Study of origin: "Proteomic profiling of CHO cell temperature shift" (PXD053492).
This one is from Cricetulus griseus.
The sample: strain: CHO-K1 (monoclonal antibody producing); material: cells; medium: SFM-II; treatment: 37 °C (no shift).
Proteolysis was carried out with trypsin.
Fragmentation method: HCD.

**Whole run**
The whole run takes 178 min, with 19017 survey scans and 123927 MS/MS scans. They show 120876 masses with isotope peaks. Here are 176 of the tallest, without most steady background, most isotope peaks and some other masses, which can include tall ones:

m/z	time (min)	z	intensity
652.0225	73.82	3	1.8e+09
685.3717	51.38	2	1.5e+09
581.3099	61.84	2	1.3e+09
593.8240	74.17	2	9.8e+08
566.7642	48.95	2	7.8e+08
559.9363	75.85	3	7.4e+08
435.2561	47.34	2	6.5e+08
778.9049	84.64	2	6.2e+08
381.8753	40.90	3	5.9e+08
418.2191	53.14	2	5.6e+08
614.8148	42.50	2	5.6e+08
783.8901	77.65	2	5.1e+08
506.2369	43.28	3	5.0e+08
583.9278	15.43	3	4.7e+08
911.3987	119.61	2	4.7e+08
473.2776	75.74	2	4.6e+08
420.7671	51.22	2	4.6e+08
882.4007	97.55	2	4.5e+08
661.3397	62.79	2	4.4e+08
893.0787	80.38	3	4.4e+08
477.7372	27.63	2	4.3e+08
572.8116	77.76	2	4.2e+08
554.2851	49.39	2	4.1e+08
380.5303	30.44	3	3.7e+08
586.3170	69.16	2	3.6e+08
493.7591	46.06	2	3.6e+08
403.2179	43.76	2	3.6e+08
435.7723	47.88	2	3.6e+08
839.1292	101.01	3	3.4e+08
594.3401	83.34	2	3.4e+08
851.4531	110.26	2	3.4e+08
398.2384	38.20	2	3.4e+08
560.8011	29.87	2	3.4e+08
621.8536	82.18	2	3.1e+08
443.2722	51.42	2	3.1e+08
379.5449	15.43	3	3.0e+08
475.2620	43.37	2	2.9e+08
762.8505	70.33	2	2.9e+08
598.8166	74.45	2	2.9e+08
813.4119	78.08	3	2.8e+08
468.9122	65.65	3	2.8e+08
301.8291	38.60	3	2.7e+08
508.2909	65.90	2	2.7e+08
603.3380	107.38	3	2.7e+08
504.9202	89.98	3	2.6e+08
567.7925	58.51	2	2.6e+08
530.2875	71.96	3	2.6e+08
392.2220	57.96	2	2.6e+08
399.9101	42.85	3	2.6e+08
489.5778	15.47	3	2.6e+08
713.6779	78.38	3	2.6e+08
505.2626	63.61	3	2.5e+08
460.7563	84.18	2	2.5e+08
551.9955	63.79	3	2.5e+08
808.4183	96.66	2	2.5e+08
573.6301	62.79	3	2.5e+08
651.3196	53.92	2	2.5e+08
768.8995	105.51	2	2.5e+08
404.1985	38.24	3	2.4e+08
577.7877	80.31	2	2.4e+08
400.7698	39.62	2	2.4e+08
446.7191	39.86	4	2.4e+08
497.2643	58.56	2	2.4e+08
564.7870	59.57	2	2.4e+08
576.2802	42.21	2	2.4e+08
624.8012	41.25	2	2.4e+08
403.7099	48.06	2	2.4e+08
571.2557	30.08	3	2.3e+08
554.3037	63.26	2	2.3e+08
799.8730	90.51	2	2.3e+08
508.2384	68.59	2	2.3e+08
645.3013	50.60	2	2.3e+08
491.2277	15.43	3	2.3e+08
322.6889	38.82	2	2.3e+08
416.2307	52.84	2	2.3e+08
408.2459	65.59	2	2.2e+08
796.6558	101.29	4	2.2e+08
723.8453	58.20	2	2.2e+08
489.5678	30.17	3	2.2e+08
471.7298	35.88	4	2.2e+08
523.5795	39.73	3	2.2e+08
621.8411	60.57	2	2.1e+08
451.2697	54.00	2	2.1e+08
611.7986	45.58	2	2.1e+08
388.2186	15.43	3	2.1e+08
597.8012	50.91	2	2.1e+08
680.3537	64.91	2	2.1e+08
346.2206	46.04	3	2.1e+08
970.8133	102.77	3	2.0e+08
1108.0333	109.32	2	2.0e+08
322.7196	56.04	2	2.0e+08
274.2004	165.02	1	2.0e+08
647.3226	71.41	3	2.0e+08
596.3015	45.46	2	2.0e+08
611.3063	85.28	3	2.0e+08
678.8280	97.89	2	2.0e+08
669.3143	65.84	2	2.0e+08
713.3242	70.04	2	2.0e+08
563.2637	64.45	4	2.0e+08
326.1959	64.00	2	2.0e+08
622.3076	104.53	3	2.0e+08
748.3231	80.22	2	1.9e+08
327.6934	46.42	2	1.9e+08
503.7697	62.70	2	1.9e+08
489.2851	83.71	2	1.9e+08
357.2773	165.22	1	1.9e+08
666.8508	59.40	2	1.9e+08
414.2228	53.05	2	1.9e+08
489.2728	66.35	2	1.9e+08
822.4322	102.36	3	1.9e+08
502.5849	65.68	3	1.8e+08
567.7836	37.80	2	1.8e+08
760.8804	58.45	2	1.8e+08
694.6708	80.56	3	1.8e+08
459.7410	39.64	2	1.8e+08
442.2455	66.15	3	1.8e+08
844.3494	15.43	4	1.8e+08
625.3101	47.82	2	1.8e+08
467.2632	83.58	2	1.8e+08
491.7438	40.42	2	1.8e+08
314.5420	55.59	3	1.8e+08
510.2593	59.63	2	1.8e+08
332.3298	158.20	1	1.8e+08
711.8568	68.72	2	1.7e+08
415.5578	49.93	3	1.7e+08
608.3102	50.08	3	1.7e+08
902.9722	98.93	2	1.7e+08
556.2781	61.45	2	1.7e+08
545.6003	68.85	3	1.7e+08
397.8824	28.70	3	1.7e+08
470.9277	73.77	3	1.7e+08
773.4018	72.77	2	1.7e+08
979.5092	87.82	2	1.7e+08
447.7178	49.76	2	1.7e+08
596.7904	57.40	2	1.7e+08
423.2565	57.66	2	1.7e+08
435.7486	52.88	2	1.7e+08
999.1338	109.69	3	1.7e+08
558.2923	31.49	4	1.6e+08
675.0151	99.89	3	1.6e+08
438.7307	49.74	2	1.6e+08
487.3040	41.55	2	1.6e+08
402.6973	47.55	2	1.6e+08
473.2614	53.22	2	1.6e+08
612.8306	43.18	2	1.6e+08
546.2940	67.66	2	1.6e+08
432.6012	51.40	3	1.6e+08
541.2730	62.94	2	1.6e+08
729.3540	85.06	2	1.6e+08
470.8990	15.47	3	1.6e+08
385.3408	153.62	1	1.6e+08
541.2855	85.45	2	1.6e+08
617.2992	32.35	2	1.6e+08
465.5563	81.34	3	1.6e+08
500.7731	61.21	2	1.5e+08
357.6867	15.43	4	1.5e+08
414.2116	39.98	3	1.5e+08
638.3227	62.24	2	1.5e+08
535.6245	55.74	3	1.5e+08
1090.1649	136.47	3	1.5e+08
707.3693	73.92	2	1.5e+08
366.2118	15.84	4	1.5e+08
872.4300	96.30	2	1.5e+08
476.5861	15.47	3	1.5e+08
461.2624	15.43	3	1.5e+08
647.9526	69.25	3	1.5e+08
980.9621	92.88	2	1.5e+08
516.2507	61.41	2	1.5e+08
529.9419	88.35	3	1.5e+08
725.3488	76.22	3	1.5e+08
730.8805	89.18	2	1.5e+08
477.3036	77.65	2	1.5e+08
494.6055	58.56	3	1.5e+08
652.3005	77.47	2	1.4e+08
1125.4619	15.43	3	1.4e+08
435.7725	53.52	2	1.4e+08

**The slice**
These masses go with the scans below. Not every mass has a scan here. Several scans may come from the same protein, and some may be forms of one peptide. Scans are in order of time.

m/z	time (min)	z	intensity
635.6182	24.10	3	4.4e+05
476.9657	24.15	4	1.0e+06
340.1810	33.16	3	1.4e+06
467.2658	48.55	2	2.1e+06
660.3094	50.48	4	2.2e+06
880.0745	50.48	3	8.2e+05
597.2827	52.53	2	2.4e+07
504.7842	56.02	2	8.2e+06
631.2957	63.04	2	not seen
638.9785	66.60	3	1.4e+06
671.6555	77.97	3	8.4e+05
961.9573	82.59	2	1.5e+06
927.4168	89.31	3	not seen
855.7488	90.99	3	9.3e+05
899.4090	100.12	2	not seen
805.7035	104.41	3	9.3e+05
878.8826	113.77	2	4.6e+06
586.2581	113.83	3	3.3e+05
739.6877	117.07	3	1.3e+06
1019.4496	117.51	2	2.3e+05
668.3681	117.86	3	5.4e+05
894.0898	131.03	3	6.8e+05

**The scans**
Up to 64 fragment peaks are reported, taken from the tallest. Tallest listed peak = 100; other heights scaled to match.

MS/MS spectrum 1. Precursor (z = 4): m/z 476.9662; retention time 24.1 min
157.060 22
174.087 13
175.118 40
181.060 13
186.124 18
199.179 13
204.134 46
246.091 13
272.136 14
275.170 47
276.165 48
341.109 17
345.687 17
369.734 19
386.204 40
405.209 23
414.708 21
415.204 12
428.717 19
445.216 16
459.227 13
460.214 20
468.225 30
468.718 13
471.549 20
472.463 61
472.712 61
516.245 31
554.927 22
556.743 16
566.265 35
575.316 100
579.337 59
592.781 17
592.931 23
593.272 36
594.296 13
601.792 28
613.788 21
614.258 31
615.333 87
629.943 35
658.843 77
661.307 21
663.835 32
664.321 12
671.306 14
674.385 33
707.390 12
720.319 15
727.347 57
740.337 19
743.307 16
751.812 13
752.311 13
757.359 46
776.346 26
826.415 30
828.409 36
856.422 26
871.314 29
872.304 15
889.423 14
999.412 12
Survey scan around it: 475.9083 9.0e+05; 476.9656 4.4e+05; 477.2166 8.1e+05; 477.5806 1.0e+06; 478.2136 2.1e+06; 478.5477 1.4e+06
Interpretation: QDDDREEKLDEEQAGK
Reliability: 99%
Other candidates: none found
Source protein: ATP-dependent RNA helicase (Ddx24, A0A8C2LMX8)
Annotated peaks:
204.134  y2
275.170  y3
661.307  y6
776.346  y7
889.423  y8
445.216  y8++
516.245  y13+++
592.931  y15+++
751.812  b12++
186.124  y2-H2O
386.204  y4-NH3
341.109  b3-H2O
556.743  b9-NH3++
614.258  b10-NH3++
743.307  b12-NH3++
472.463  p-H2O++++
472.712  p-NH3++++
752.311  b12++ isotope

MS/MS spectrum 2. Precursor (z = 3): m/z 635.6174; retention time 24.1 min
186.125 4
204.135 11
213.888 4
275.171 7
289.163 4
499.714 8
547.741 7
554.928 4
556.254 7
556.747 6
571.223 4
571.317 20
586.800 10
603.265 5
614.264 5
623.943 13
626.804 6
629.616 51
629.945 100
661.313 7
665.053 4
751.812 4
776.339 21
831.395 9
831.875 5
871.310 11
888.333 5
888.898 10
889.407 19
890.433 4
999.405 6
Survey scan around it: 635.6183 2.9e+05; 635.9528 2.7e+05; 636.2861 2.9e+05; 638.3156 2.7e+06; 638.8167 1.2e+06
The same neutral mass as scan 1, in a different charge state and at about the same time. Shared peaks include that scan's b12++, y2, y3, y6 and y7.
Interpretation: QDDDREEKLDEEQAGK
Reliability: 99%
Other candidates: none found
Source protein: ATP-dependent RNA helicase (Ddx24, A0A8C2LMX8)
Annotated peaks:
204.135  y2
275.171  y3
661.313  y6
776.339  y7
831.395  y14++
888.898  y15++
888.333  b7
751.812  b12++
186.125  y2-H2O
871.310  b7-NH3
999.405  b8-NH3
499.714  b8-H2O++
556.254  b9-H2O++
556.747  b9-NH3++
614.264  b10-NH3++
629.616  p-H2O+++
629.945  p-NH3+++
889.407  y15++ isotope

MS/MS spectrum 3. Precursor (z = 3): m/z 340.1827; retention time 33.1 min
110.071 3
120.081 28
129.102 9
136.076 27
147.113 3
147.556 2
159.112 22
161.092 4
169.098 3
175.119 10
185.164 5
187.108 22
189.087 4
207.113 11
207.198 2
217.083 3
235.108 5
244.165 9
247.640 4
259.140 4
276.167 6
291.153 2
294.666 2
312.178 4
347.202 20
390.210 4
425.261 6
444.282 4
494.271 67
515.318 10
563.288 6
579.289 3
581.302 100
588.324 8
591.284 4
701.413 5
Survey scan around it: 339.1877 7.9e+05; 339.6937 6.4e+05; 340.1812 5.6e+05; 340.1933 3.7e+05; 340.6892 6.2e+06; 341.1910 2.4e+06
Interpretation: TSEIYIHR
Reliability: 99%
Other candidates: none found
Source protein: ATP-dependent RNA helicase (Ddx24, A0A8C2LMX8)
Annotated peaks:
175.119  y1
312.178  y2
425.261  y3
588.324  y4
294.666  y4++
701.413  y5
189.087  b2
161.092  a2
110.071  Imm-H
136.076  Imm-Y

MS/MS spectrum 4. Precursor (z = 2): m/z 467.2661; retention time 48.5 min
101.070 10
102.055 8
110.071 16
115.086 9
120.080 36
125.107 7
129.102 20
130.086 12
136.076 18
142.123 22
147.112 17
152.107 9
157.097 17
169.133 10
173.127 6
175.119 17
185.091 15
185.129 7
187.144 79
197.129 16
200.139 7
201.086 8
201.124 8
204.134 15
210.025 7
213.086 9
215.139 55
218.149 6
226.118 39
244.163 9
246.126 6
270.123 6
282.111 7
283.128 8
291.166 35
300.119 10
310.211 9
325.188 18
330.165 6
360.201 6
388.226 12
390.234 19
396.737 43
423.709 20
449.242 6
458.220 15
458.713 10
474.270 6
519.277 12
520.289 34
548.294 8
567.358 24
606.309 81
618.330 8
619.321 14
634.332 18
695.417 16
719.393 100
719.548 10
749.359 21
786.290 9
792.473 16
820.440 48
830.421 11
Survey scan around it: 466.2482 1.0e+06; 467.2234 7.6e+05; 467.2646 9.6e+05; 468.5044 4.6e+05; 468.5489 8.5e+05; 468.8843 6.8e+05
Interpretation: LTLSEVSGK
Reliability: 50%
Other candidates: LTISEVSGK - 50%
Mass alone cannot separate the I and L versions.
Source protein: Gag-Pol polyprotein (LOC113833979, A0A9J7K0E1)
Annotated peaks (first sequence):
147.112  y1
204.134  y2
291.166  y3
390.234  y4
519.277  y5
606.309  y6
719.393  y7
360.201  y7++
820.440  y8
215.139  b2
129.102  y1-H2O
130.086  y1-NH3
197.129  b2-H2O
310.211  b3-H2O
187.144  a2
173.127  int(LS-CO)
201.124  int(LS)
330.165  int(LSE)
102.055  Imm-E

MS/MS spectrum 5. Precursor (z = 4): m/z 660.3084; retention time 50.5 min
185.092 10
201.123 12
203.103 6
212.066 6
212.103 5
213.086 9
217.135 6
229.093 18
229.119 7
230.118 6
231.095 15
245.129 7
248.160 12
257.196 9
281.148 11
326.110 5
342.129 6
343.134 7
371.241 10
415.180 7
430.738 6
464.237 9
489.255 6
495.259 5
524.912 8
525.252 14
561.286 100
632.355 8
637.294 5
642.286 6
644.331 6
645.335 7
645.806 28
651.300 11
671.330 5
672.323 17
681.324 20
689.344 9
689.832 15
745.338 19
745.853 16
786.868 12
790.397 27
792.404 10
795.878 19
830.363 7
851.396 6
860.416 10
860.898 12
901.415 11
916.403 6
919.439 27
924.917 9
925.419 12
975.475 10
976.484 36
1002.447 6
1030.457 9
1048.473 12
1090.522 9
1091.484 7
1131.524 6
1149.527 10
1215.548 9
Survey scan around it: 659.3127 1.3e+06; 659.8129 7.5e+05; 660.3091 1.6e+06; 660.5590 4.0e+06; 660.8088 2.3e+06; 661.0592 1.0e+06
Interpretation: KKPFMLDEEGDAQTEETQPSETK
Reliability: 99%
Other candidates: none found
Source protein: Eukaryotic translation initiation factor 2 subunit 2 (Eif2s2, A0A8C2QCM5)
Annotated peaks:
248.160  y2
464.237  y4
561.286  y5
281.148  y5++
689.344  y6
790.397  y7
919.439  y8
1048.473  y9
1149.527  y10
257.196  b2
632.355  b5
430.738  b7++
495.259  b8++
645.806  b11++
681.324  b12++
795.878  b14++
924.917  b16++
1131.524  b20++
671.330  y6-H2O
672.323  y6-NH3
901.415  y8-H2O
1030.457  y9-H2O
637.294  b11-NH3++
786.868  b14-H2O++
851.396  b15-H2O++
916.403  b16-NH3++
185.092  int(PS)
201.123  int(LD-CO)
203.103  int(TE-CO)
213.086  int(TE-H2O)
217.135  int(PF-CO)
229.119  int(LD)
231.095  int(TE)
245.129  int(PF)
415.180  int(PSET)
489.255  int(PFML)
925.419  b16++ isotope

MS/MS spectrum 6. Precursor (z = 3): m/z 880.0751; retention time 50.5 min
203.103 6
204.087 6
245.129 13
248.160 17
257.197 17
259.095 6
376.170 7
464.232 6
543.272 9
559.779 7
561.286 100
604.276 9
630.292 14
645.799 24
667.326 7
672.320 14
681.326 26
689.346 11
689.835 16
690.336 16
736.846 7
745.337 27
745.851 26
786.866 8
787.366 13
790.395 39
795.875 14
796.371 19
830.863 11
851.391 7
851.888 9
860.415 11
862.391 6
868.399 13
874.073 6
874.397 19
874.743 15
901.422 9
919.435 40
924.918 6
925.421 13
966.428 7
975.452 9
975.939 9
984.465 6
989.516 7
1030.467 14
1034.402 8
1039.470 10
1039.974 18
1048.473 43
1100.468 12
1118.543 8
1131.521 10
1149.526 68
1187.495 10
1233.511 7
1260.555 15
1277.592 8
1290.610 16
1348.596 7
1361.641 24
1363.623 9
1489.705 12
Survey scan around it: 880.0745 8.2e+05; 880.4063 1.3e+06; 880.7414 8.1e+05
Same neutral mass as scan 5, at another charge and at about the same time. Shared peaks include scan 5's y2, y4, y5, y6, y7, y8, y9 and y10.
Interpretation: KKPFMLDEEGDAQTEETQPSETK
Reliability: 99%
Other candidates: none found
Source protein: Eukaryotic translation initiation factor 2 subunit 2 (Eif2s2, A0A8C2QCM5)
Annotated peaks:
248.160  y2
464.232  y4
561.286  y5
689.346  y6
790.395  y7
919.435  y8
1048.473  y9
1149.526  y10
1277.592  y11
1348.596  y12
257.197  b2
989.516  b8
1118.543  b9
559.779  b9++
1290.610  b11
645.799  b11++
1361.641  b12
681.326  b12++
1489.705  b13
795.875  b14++
860.415  b15++
924.918  b16++
975.452  b17++
1039.470  b18++
1131.521  b20++
543.272  y5-H2O
672.320  y6-NH3
901.422  y8-H2O
1030.467  y9-H2O
1260.555  y11-NH3
630.292  y11-H2O++
736.846  b13-NH3++
786.866  b14-H2O++
787.366  b14-NH3++
851.391  b15-H2O++
851.888  b15-NH3++
966.428  b17-H2O++
874.073  p-H2O+++
874.397  p-NH3+++
245.129  int(PF)
376.170  int(PFM)
604.276  int(PFMLD)
796.371  b14++ isotope
925.421  b16++ isotope
1039.974  b18++ isotope

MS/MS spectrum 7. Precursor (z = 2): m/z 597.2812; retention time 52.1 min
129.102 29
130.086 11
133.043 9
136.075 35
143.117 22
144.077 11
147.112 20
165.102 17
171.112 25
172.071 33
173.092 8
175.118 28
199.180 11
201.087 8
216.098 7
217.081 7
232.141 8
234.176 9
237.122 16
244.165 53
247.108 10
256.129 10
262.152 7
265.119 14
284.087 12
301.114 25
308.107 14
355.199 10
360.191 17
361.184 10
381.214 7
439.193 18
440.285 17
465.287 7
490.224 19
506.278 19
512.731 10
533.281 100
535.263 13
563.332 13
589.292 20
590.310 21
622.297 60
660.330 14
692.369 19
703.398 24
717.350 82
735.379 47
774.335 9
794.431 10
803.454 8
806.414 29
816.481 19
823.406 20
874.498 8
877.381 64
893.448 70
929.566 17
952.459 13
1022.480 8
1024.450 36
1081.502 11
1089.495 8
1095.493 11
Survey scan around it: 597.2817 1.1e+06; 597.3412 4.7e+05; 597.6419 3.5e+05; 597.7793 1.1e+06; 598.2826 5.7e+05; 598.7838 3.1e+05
Interpretation: NGESALSC[+57.0215]LSR
Reliability: 99%
Other candidates: none found
Source protein: ATP-dependent RNA helicase (Ddx24, A0A8C2LMX8)
Annotated peaks:
175.118  y1
262.152  y2
535.263  y4
622.297  y5
735.379  y6
806.414  y7
893.448  y8
172.071  b2
301.114  b3
284.087  b3-NH3
144.077  a2
133.043  Imm-C(cam)
Another precursor seems to contribute: VAFC[+57.0215]GAVEEGR (2+, m/z 597.78): b2 171.112, y2 232.141, y3 361.184, y4 490.224, y5 589.292, y6 660.330, y7 717.350, y8 877.381, y9 1024.450, y10 1095.493

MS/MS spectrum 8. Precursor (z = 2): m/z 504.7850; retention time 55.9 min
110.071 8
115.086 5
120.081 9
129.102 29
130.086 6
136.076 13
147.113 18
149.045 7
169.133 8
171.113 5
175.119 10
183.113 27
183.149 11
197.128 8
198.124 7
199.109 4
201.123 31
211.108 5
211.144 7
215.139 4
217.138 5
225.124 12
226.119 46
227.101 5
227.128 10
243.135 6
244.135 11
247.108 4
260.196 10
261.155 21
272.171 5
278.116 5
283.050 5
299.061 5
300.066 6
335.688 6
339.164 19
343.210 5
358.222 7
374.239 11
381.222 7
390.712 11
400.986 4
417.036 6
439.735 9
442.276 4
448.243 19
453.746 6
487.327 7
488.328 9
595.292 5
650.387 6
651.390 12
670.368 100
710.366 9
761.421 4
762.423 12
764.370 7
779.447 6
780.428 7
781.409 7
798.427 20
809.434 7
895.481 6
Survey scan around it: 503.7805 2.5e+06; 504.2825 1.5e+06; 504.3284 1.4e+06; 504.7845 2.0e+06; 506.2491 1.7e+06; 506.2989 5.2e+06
Interpretation: LPQPMVAPR
Reliability: 99%
Other candidates: none found
Source protein: ATP-dependent RNA helicase (Ddx24, A0A8C2LMX8)
Annotated peaks:
175.119  y1
272.171  y2
343.210  y3
442.276  y4
670.368  y6
335.688  y6++
798.427  y7
895.481  y8
448.243  y8++
211.144  b2
439.735  y8-NH3++
183.149  a2

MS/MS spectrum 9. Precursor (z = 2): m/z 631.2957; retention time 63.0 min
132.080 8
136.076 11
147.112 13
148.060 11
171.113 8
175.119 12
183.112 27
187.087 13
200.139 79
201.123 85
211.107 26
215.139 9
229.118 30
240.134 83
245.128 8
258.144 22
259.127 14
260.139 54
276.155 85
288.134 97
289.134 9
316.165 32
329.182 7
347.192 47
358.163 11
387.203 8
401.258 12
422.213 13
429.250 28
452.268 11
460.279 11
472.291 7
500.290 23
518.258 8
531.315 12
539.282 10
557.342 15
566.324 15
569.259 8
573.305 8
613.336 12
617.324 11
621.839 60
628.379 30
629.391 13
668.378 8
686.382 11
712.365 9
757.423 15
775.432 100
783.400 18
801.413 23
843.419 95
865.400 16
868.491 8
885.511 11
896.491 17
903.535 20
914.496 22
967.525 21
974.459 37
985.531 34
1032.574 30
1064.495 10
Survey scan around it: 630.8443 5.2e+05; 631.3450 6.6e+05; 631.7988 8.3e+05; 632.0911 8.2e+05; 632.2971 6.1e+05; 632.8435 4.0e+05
Interpretation: TWMPEVQDQK
Reliability: 99%
Other candidates: none found
Source protein: ATP-dependent RNA helicase (Ddx24, A0A8C2LMX8)
Annotated peaks:
147.112  y1
518.258  y4
617.324  y5
843.419  y7
422.213  y7++
974.459  y8
288.134  b2
258.144  y2-NH3
260.139  a2
569.259  int(PEVQD)

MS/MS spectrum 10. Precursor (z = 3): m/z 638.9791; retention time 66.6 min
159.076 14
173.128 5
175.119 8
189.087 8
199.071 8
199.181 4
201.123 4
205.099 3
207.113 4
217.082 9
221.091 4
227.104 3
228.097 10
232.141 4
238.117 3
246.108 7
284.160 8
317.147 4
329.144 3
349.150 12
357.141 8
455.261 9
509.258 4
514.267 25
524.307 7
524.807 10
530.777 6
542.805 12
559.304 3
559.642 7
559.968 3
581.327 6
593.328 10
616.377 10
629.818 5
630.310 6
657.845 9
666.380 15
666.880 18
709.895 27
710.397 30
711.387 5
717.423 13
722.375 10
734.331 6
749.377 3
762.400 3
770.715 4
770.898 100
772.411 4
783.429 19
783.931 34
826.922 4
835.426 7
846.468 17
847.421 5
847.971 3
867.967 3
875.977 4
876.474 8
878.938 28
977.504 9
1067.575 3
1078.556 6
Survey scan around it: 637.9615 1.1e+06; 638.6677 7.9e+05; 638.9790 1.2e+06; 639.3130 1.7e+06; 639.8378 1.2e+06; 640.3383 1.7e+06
Interpretation: SASEPEETPPRPWLYR
Reliability: 99%
Other candidates: none found
Source protein: Acylglycerol kinase, mitochondrial (Agk, G3HGK7)
Annotated peaks:
175.119  y1
542.805  y8++
593.328  y9++
657.845  y10++
722.375  y11++
770.898  y12++
835.426  y13++
878.938  y14++
159.076  b2
246.108  b3
1067.575  y8-NH3
228.097  b3-H2O
357.141  b4-H2O

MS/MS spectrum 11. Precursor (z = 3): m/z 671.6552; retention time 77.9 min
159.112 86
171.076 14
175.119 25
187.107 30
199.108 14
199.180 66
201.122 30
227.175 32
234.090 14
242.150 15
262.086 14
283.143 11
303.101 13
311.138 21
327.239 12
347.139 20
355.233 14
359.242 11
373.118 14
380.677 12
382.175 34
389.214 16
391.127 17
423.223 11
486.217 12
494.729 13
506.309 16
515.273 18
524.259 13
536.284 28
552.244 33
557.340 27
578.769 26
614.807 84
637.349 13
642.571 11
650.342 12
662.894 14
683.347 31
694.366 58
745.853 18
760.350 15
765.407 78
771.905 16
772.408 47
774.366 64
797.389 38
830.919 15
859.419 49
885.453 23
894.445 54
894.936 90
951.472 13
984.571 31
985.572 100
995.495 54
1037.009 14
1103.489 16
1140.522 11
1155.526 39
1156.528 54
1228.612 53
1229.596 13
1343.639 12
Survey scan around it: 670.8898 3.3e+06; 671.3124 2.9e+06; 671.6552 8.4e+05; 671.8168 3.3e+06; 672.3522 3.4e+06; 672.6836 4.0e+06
Interpretation: KKDASDDLDDLNFFNQK
Reliability: 90%
Other candidates: none found
Source protein: Eukaryotic translation initiation factor 2 subunit 2 (Eif2s2, A0A8C2QCM5)
Annotated peaks:
389.214  y3
536.284  y4
683.347  y5
797.389  y6
1140.522  y9
760.350  b7
380.677  b7++
494.729  b9++
1103.489  b10
552.244  b10++
486.217  b9-NH3++

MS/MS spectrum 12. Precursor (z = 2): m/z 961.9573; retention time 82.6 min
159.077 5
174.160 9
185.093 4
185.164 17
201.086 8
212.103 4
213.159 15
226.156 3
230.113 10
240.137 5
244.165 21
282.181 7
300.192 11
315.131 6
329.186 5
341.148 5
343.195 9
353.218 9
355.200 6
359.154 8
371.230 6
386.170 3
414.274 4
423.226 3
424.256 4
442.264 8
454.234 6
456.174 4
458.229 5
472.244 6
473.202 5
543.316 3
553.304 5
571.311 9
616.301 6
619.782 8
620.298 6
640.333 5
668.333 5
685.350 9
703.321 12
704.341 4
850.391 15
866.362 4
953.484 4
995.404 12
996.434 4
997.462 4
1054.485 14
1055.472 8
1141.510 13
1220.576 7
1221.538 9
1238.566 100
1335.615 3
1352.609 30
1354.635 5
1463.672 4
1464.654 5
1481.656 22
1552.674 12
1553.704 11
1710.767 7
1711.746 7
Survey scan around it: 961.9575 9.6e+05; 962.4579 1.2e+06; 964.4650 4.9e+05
Interpretation: LVSAAENPSGFFSNEEPK
Reliability: 99%
Other candidates: none found
Source protein: ATP-dependent RNA helicase (Ddx24, A0A8C2LMX8)
Annotated peaks:
244.165  y2
616.301  y5
703.321  y6
850.391  y7
997.462  y8
1054.485  y9
1141.510  y10
1238.566  y11
619.782  y11++
1352.609  y12
1481.656  y13
1552.674  y14
1710.767  y16
213.159  b2
300.192  b3
371.230  b4
442.264  b5
571.311  b6
685.350  b7
1220.576  b12
226.156  y2-H2O
355.200  y3-H2O
1221.538  y11-NH3
1464.654  y13-NH3
282.181  b3-H2O
353.218  b4-H2O
424.256  b5-H2O
553.304  b6-H2O
668.333  b7-NH3
185.164  a2
543.316  a6
159.077  int(SA)
185.093  int(PS)
201.086  int(AE)
212.103  int(NP)
230.113  int(SAA)
315.131  int(AEN)
341.148  int(ENP)
359.154  int(SAAE)

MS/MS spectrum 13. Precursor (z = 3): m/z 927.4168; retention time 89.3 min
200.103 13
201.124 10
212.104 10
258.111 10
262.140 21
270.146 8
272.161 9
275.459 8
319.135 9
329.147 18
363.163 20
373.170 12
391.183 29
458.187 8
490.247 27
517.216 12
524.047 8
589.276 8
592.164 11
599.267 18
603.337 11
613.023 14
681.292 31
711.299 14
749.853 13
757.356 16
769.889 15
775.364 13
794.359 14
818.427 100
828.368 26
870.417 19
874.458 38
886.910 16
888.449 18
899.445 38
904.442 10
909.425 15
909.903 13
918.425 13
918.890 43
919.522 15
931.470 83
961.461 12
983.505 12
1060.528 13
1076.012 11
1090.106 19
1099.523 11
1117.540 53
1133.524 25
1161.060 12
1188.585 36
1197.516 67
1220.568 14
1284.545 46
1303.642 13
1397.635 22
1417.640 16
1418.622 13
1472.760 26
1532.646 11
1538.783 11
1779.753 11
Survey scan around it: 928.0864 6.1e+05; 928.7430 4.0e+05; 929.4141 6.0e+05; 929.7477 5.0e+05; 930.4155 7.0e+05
Interpretation: TSASASAQALLSC[+57.0215]DGGDAGEGPSSLVEDK
Reliability: 98%
Other candidates: none found
Source protein: ATP-dependent RNA helicase (Ddx24, A0A8C2LMX8)
Annotated peaks:
262.140  y2
391.183  y3
490.247  y4
603.337  y5
874.458  y8
931.470  y9
1060.528  y10
1117.540  y11
1188.585  y12
1417.640  y15
1532.646  y16
1779.753  y18
775.364  b9
888.449  b10
373.170  y3-H2O
1099.523  y11-H2O
329.147  b4-H2O
757.356  b9-H2O
870.417  b10-H2O
983.505  b11-H2O
258.111  int(AGE)

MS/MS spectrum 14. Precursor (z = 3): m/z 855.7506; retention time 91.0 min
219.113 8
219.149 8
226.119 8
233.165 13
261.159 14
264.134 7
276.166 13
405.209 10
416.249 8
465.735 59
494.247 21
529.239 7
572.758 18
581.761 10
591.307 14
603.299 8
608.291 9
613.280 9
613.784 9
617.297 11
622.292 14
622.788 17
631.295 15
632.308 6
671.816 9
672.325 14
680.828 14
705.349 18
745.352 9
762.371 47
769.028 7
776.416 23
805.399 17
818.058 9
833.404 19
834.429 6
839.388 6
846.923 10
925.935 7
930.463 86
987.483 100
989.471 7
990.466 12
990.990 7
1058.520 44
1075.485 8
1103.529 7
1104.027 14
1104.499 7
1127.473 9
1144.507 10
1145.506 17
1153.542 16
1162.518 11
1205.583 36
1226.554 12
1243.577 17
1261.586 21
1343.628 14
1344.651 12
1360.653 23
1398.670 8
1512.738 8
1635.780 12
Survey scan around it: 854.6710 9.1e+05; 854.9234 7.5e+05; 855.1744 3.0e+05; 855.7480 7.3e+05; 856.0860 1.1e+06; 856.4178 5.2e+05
Interpretation: QYLVFHDGDSVVFAGPAGNSVETR
Reliability: 99%
Other candidates: none found
Source protein: Acylamino-acid-releasing enzyme (Apeh, G3H8F2)
Annotated peaks:
276.166  y2
591.307  y5
705.349  y6
762.371  y7
833.404  y8
930.463  y9
465.735  y9++
987.483  y10
494.247  y10++
1058.520  y11
1205.583  y12
603.299  y12++
405.209  b3
1075.485  b9
1162.518  b10
581.761  b10++
1261.586  b11
631.295  b11++
1360.653  b12
680.828  b12++
1635.780  b15
745.352  y7-NH3
529.239  b9-H2O++
1144.507  b10-H2O
572.758  b10-H2O++
1243.577  b11-H2O
622.292  b11-H2O++
622.788  b11-NH3++
1343.628  b12-NH3
671.816  b12-H2O++
264.134  a2
219.113  int(FA)
226.119  int(AGP)

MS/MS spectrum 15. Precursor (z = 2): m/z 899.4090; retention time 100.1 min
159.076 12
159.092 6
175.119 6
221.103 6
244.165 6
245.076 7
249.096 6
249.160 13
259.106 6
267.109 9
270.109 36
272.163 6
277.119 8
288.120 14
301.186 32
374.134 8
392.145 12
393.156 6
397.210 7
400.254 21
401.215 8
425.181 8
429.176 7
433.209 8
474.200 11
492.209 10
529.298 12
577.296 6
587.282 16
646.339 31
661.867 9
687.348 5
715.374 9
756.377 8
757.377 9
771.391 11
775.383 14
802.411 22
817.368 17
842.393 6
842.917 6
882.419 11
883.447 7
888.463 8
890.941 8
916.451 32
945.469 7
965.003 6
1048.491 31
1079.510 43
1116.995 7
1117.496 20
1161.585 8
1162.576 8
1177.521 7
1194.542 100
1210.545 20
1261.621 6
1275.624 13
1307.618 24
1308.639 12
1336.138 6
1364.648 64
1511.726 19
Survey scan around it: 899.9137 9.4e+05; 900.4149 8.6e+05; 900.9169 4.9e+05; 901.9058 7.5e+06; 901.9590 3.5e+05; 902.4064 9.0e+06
Interpretation: EDFMNIC[+57.0215]IEPDTVSK
Reliability: 90%
Other candidates: none found
Source protein: Acylglycerol kinase, mitochondrial (Agk, G3HGK7)
Annotated peaks:
646.339  y6
775.383  y7
888.463  y8
1048.491  y9
1161.585  y10
1275.624  y11
245.076  b2
392.145  b3
757.377  y7-H2O
374.134  b3-H2O

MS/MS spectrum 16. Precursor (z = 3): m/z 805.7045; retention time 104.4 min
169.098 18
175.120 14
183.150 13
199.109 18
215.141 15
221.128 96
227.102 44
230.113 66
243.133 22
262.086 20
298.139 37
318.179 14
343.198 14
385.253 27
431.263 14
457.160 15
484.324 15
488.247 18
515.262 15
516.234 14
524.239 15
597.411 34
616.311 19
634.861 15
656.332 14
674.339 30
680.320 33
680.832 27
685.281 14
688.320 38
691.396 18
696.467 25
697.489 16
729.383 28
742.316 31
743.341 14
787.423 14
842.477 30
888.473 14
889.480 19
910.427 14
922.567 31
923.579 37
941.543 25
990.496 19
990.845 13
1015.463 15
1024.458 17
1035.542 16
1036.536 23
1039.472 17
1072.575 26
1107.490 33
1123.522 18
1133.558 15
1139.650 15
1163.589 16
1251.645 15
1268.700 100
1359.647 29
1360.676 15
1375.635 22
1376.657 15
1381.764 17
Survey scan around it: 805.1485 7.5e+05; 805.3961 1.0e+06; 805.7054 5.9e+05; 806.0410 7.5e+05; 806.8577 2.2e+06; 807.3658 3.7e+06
Interpretation: IESDAPEPAEPEDDLDIM[+15.9949]LGNK isolated at M+1
Reliability: 50%
Other candidates: IESDAPEPAEP[+15.9949]EDDLDIMLGNK isolated at M+1 - 10%
The fragments leave the site open.
Source protein: Eukaryotic translation initiation factor 2 subunit 2 (Eif2s2, A0A8C2QCM5), if the peptide is right
Annotated peaks (first sequence):
318.179  y3
431.263  y4
1375.635  y12
688.320  y12++
243.133  b2
516.234  b5
742.316  b7
910.427  b9
1039.472  b10
656.332  y12-CH4SO++
215.141  a2

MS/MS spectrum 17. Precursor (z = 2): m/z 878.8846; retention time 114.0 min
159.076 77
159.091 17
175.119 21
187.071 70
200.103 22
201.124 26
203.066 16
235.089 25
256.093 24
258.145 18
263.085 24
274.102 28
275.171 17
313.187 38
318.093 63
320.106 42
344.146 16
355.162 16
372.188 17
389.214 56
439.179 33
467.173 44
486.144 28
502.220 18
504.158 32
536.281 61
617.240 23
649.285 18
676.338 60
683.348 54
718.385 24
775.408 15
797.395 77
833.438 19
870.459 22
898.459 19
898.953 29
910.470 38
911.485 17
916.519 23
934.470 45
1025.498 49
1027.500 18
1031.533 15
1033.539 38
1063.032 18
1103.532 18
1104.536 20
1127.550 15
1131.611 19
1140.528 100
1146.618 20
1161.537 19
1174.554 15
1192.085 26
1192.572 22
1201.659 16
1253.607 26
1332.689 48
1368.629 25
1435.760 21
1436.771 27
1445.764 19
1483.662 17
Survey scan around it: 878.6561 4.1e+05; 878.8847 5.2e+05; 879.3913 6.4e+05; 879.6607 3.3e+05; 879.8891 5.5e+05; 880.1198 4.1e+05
Relative to scan 11, the neutral mass is about 256.19 Da lighter. Shared peaks include scan 11's y3, y4, y5, y6 and y9. Moved by the same mass: that scan's b7 to 504.158 (b5 here).
Interpretation: DASDDLDDLNFFNQK
Reliability: 99%
Other candidates: none found
Source protein: Eukaryotic translation initiation factor 2 subunit 2 (Eif2s2, A0A8C2QCM5)
Annotated peaks:
275.171  y2
389.214  y3
536.281  y4
683.348  y5
797.395  y6
910.470  y7
1025.498  y8
1140.528  y9
1253.607  y10
1368.629  y11
1483.662  y12
187.071  b2
274.102  b3
504.158  b5
617.240  b6
258.145  y2-NH3
372.188  y3-NH3
256.093  b3-H2O
486.144  b5-H2O
159.076  a2
203.066  int(SD)
318.093  int(SDD)
344.146  int(DDL)

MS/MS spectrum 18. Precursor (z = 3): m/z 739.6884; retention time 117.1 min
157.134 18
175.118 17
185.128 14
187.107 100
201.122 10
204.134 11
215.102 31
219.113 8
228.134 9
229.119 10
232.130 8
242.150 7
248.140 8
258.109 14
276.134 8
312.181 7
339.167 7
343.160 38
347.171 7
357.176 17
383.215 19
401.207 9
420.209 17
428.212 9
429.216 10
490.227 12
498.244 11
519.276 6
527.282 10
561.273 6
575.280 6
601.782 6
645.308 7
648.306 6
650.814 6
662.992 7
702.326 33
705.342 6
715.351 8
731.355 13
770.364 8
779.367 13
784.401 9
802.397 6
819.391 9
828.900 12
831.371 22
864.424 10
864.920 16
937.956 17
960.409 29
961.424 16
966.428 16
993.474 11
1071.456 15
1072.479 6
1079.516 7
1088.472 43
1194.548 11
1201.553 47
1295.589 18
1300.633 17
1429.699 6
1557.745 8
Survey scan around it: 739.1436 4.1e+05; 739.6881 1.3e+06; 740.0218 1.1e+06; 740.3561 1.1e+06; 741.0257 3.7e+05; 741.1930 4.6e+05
Interpretation: DVQFAVEQVLQEEGFDAHR
Reliability: 99%
Other candidates: none found
Source protein: Acylamino-acid-releasing enzyme (Apeh, G3H8F2)
Annotated peaks:
175.118  y1
312.181  y2
383.215  y3
498.244  y4
645.308  y5
702.326  y6
831.371  y7
960.409  y8
1088.472  y9
1201.553  y10
1300.633  y11
650.814  y11++
1557.745  y13
779.367  y13++
828.900  y14++
864.424  y15++
937.956  y16++
215.102  b2
343.160  b3
490.227  b4
561.273  b5
1071.456  y9-NH3
770.364  y13-H2O++
993.474  y17-NH3++
187.107  a2
201.122  int(VE-CO)
219.113  int(FA)
228.134  int(VQ)
229.119  int(VE)
242.150  int(LQ)
248.140  int(QF-CO)
258.109  int(EQ)
276.134  int(QF)
339.167  int(VEQ-H2O)
347.171  int(QFA)
357.176  int(VEQ)
428.212  int(AVEQ)
864.920  y15++ isotope
Another precursor seems to contribute: ALTDLM[+15.9949]NWVSEGK (2+, m/z 740.36): b2 185.128, y2 204.134, y4 420.209, y5 519.276, y8 966.428, y9 1079.516, y10 1194.548, y11 1295.589

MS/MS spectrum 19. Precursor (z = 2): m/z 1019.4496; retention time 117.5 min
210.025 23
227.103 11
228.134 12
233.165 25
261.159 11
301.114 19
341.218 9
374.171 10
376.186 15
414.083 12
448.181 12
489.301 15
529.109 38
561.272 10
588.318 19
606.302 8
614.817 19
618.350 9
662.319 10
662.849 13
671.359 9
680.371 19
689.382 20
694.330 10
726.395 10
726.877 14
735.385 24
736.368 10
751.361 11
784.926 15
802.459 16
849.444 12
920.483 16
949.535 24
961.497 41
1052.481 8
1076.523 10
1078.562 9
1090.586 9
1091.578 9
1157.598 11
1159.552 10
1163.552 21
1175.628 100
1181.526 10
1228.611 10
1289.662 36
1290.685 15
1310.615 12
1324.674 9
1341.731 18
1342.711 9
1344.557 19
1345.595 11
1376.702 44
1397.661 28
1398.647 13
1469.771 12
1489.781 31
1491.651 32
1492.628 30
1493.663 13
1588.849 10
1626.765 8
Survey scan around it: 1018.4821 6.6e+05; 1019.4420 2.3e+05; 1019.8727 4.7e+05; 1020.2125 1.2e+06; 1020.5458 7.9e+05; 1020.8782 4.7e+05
Interpretation: GDQFVFYEDWGETMVSK
Reliability: 90%
Other candidates: none found
Source protein: Acylamino-acid-releasing enzyme (Apeh, G3H8F2)
Annotated peaks:
751.361  y7
1052.481  y9
1181.526  y10
1491.651  y12
301.114  b3
448.181  b4
694.330  b6
1344.557  b11

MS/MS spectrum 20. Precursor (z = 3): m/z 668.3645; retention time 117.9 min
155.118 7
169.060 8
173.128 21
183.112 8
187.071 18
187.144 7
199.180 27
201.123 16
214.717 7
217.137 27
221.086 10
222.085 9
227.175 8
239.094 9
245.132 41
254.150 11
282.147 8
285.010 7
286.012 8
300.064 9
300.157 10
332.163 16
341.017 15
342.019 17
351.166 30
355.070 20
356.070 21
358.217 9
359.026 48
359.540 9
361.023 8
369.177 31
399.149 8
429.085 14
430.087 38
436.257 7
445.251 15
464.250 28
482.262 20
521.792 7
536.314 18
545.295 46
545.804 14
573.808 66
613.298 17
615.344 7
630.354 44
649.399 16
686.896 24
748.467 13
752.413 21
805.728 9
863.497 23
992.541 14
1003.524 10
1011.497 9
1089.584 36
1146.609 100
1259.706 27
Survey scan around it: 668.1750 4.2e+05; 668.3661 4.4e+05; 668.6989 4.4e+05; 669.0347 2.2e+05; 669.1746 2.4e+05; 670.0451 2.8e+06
Interpretation: EGLSLMLIGPEDVINFKK
Reliability: 99%
Other candidates: none found
Source protein: ATP-dependent RNA helicase (Ddx24, A0A8C2LMX8)
Annotated peaks:
536.314  y4
649.399  y5
748.467  y6
863.497  y7
992.541  y8
1089.584  y9
545.295  y9++
1146.609  y10
573.808  y10++
1259.706  y11
630.354  y11++
686.896  y12++
752.413  y13++
187.071  b2
300.157  b3
169.060  b2-H2O
282.147  b3-H2O
369.177  b4-H2O
482.262  b5-H2O
613.298  b6-H2O
173.128  int(LS-CO)
183.112  int(LS-H2O)
199.180  int(LI-CO)
201.123  int(LS)
217.137  int(LM-CO)
227.175  int(LI)
245.132  int(LM)
332.163  int(SLM)
358.217  int(LML)
399.149  int(GPED)

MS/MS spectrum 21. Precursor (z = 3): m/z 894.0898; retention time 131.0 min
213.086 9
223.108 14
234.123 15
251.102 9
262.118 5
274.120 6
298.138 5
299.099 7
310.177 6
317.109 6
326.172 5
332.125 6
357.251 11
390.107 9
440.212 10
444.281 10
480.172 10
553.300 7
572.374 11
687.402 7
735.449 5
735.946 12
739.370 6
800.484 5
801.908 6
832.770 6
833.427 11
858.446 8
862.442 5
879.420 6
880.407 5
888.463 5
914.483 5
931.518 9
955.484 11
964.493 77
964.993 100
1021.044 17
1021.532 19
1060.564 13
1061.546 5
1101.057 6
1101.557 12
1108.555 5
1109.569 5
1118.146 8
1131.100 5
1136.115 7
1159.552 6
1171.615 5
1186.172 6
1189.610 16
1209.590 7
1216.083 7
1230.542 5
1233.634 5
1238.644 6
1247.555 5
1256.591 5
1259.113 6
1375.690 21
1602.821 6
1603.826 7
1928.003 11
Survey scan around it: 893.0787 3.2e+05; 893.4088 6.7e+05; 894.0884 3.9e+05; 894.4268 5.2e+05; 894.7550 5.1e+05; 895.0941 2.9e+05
Interpretation: YSNDC[+57.0215]LPDLNLWEEMLDKSPIK
Reliability: 99%
Other candidates: none found
Source protein: Acylamino-acid-releasing enzyme (Apeh, G3H8F2)
Annotated peaks:
357.251  y3
444.281  y4
572.374  y5
687.402  y6
800.484  y7
931.518  y8
1060.564  y9
1189.610  y10
1375.690  y11
1602.821  y13
801.908  y13++
858.446  y14++
1928.003  y16
964.493  y16++
1021.044  y17++
1101.057  y18++
1259.113  y21++
251.102  b2
480.172  b4
1171.615  y10-H2O
955.484  y16-H2O++
223.108  a2
213.086  int(PD)
274.120  int(C[+57.0215]L)
299.099  int(SND-H2O)
317.109  int(SND)
326.172  int(LPD)
390.107  int(NDC[+57.0215])
440.212  int(PDLN)
553.300  int(PDLNL)
964.993  y16++ isotope
1101.557  y18++ isotope
1603.826  y13 isotope

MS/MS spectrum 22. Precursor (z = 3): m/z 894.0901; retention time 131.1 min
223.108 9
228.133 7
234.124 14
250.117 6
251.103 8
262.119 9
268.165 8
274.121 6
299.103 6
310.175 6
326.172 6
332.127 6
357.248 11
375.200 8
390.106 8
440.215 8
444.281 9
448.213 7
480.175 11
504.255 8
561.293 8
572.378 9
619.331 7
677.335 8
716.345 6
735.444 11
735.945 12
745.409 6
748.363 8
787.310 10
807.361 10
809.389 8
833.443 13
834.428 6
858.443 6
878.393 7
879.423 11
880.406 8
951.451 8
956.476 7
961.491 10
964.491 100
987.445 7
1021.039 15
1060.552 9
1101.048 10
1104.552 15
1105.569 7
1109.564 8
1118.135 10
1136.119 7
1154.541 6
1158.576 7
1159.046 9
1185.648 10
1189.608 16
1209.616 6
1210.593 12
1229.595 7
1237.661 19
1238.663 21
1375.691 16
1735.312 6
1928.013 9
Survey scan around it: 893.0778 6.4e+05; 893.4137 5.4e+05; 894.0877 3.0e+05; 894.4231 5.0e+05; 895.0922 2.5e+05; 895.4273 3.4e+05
Same precursor as scan 21 and at about the same time. Shared peaks include scan 21's y9, y10, y11, y14++, y16, y16++, y17++ and y18++.
Interpretation: YSNDC[+57.0215]LPDLNLWEEMLDKSPIK
Reliability: 99%
Other candidates: none found
Source protein: Acylamino-acid-releasing enzyme (Apeh, G3H8F2)
Annotated peaks:
357.248  y3
444.281  y4
572.378  y5
1060.552  y9
1189.608  y10
1375.691  y11
858.443  y14++
1928.013  y16
964.491  y16++
1021.039  y17++
1101.048  y18++
1158.576  y19++
251.103  b2
480.175  b4
223.108  a2
326.172  int(LPD)
390.106  int(NDC[+57.0215])
440.215  int(PDLN)

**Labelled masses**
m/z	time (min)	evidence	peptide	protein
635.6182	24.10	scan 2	QDDDREEKLDEEQAGK	Ddx24
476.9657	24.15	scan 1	QDDDREEKLDEEQAGK	Ddx24
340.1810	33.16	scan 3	TSEIYIHR	Ddx24
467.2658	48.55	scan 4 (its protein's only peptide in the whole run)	LTLSEVSGK (I or L uncertain)	Gag-Pol polyprotein (A0A9J7K0E1) (rests on one peptide)
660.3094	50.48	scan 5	KKPFMLDEEGDAQTEETQPSETK	Eif2s2
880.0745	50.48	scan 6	KKPFMLDEEGDAQTEETQPSETK	Eif2s2
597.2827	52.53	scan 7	NGESALSC[+57.0215]LSR	Ddx24
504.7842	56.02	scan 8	LPQPMVAPR	Ddx24
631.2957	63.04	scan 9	TWMPEVQDQK	Ddx24
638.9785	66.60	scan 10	SASEPEETPPRPWLYR	Agk
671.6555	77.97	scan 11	KKDASDDLDDLNFFNQK	Eif2s2
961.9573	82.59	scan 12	LVSAAENPSGFFSNEEPK	Ddx24
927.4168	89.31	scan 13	TSASASAQALLSC[+57.0215]DGGDAGEGPSSLVEDK	Ddx24
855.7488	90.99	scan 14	QYLVFHDGDSVVFAGPAGNSVETR	Apeh
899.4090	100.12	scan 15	EDFMNIC[+57.0215]IEPDTVSK	Agk
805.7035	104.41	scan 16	IESDAPEPAEPEDDLDIM[+15.9949]LGNK isolated at M+1 (uncertain)	Eif2s2, if the peptide is right
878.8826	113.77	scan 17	DASDDLDDLNFFNQK	Eif2s2
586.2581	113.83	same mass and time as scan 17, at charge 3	DASDDLDDLNFFNQK	Eif2s2
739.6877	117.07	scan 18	DVQFAVEQVLQEEGFDAHR	Apeh
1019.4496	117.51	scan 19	GDQFVFYEDWGETMVSK	Apeh
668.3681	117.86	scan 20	EGLSLMLIGPEDVINFKK	Ddx24
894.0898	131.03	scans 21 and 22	YSNDC[+57.0215]LPDLNLWEEMLDKSPIK	Apeh

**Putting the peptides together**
- Scans 1, 2, 3, 7, 8, 9, 12, 13 and 20: 8 peptides of ATP-dependent RNA helicase (Ddx24, A0A8C2LMX8). These scans cover residues 94-111, 218-227, 351-379, 384-399, 698-705, 715-732 and 847-866 of its 889 residues.
- Scans 5, 6, 11 and 17: 3 peptides of Eukaryotic translation initiation factor 2 subunit 2 (Eif2s2, A0A8C2QCM5). These scans cover residues 22-44 and 65-81 of its 335 residues. Scan 16 may belong here too.
- Scans 10 and 15: 2 peptides of Acylglycerol kinase, mitochondrial (Agk, G3HGK7). These scans cover residues 261-276 and 327-341 of its 421 residues.
- Scans 14, 18, 19, 21 and 22: 4 peptides of Acylamino-acid-releasing enzyme (Apeh, G3H8F2). These scans cover residues 66-89, 203-219, 562-580 and 637-658 of its 732 residues.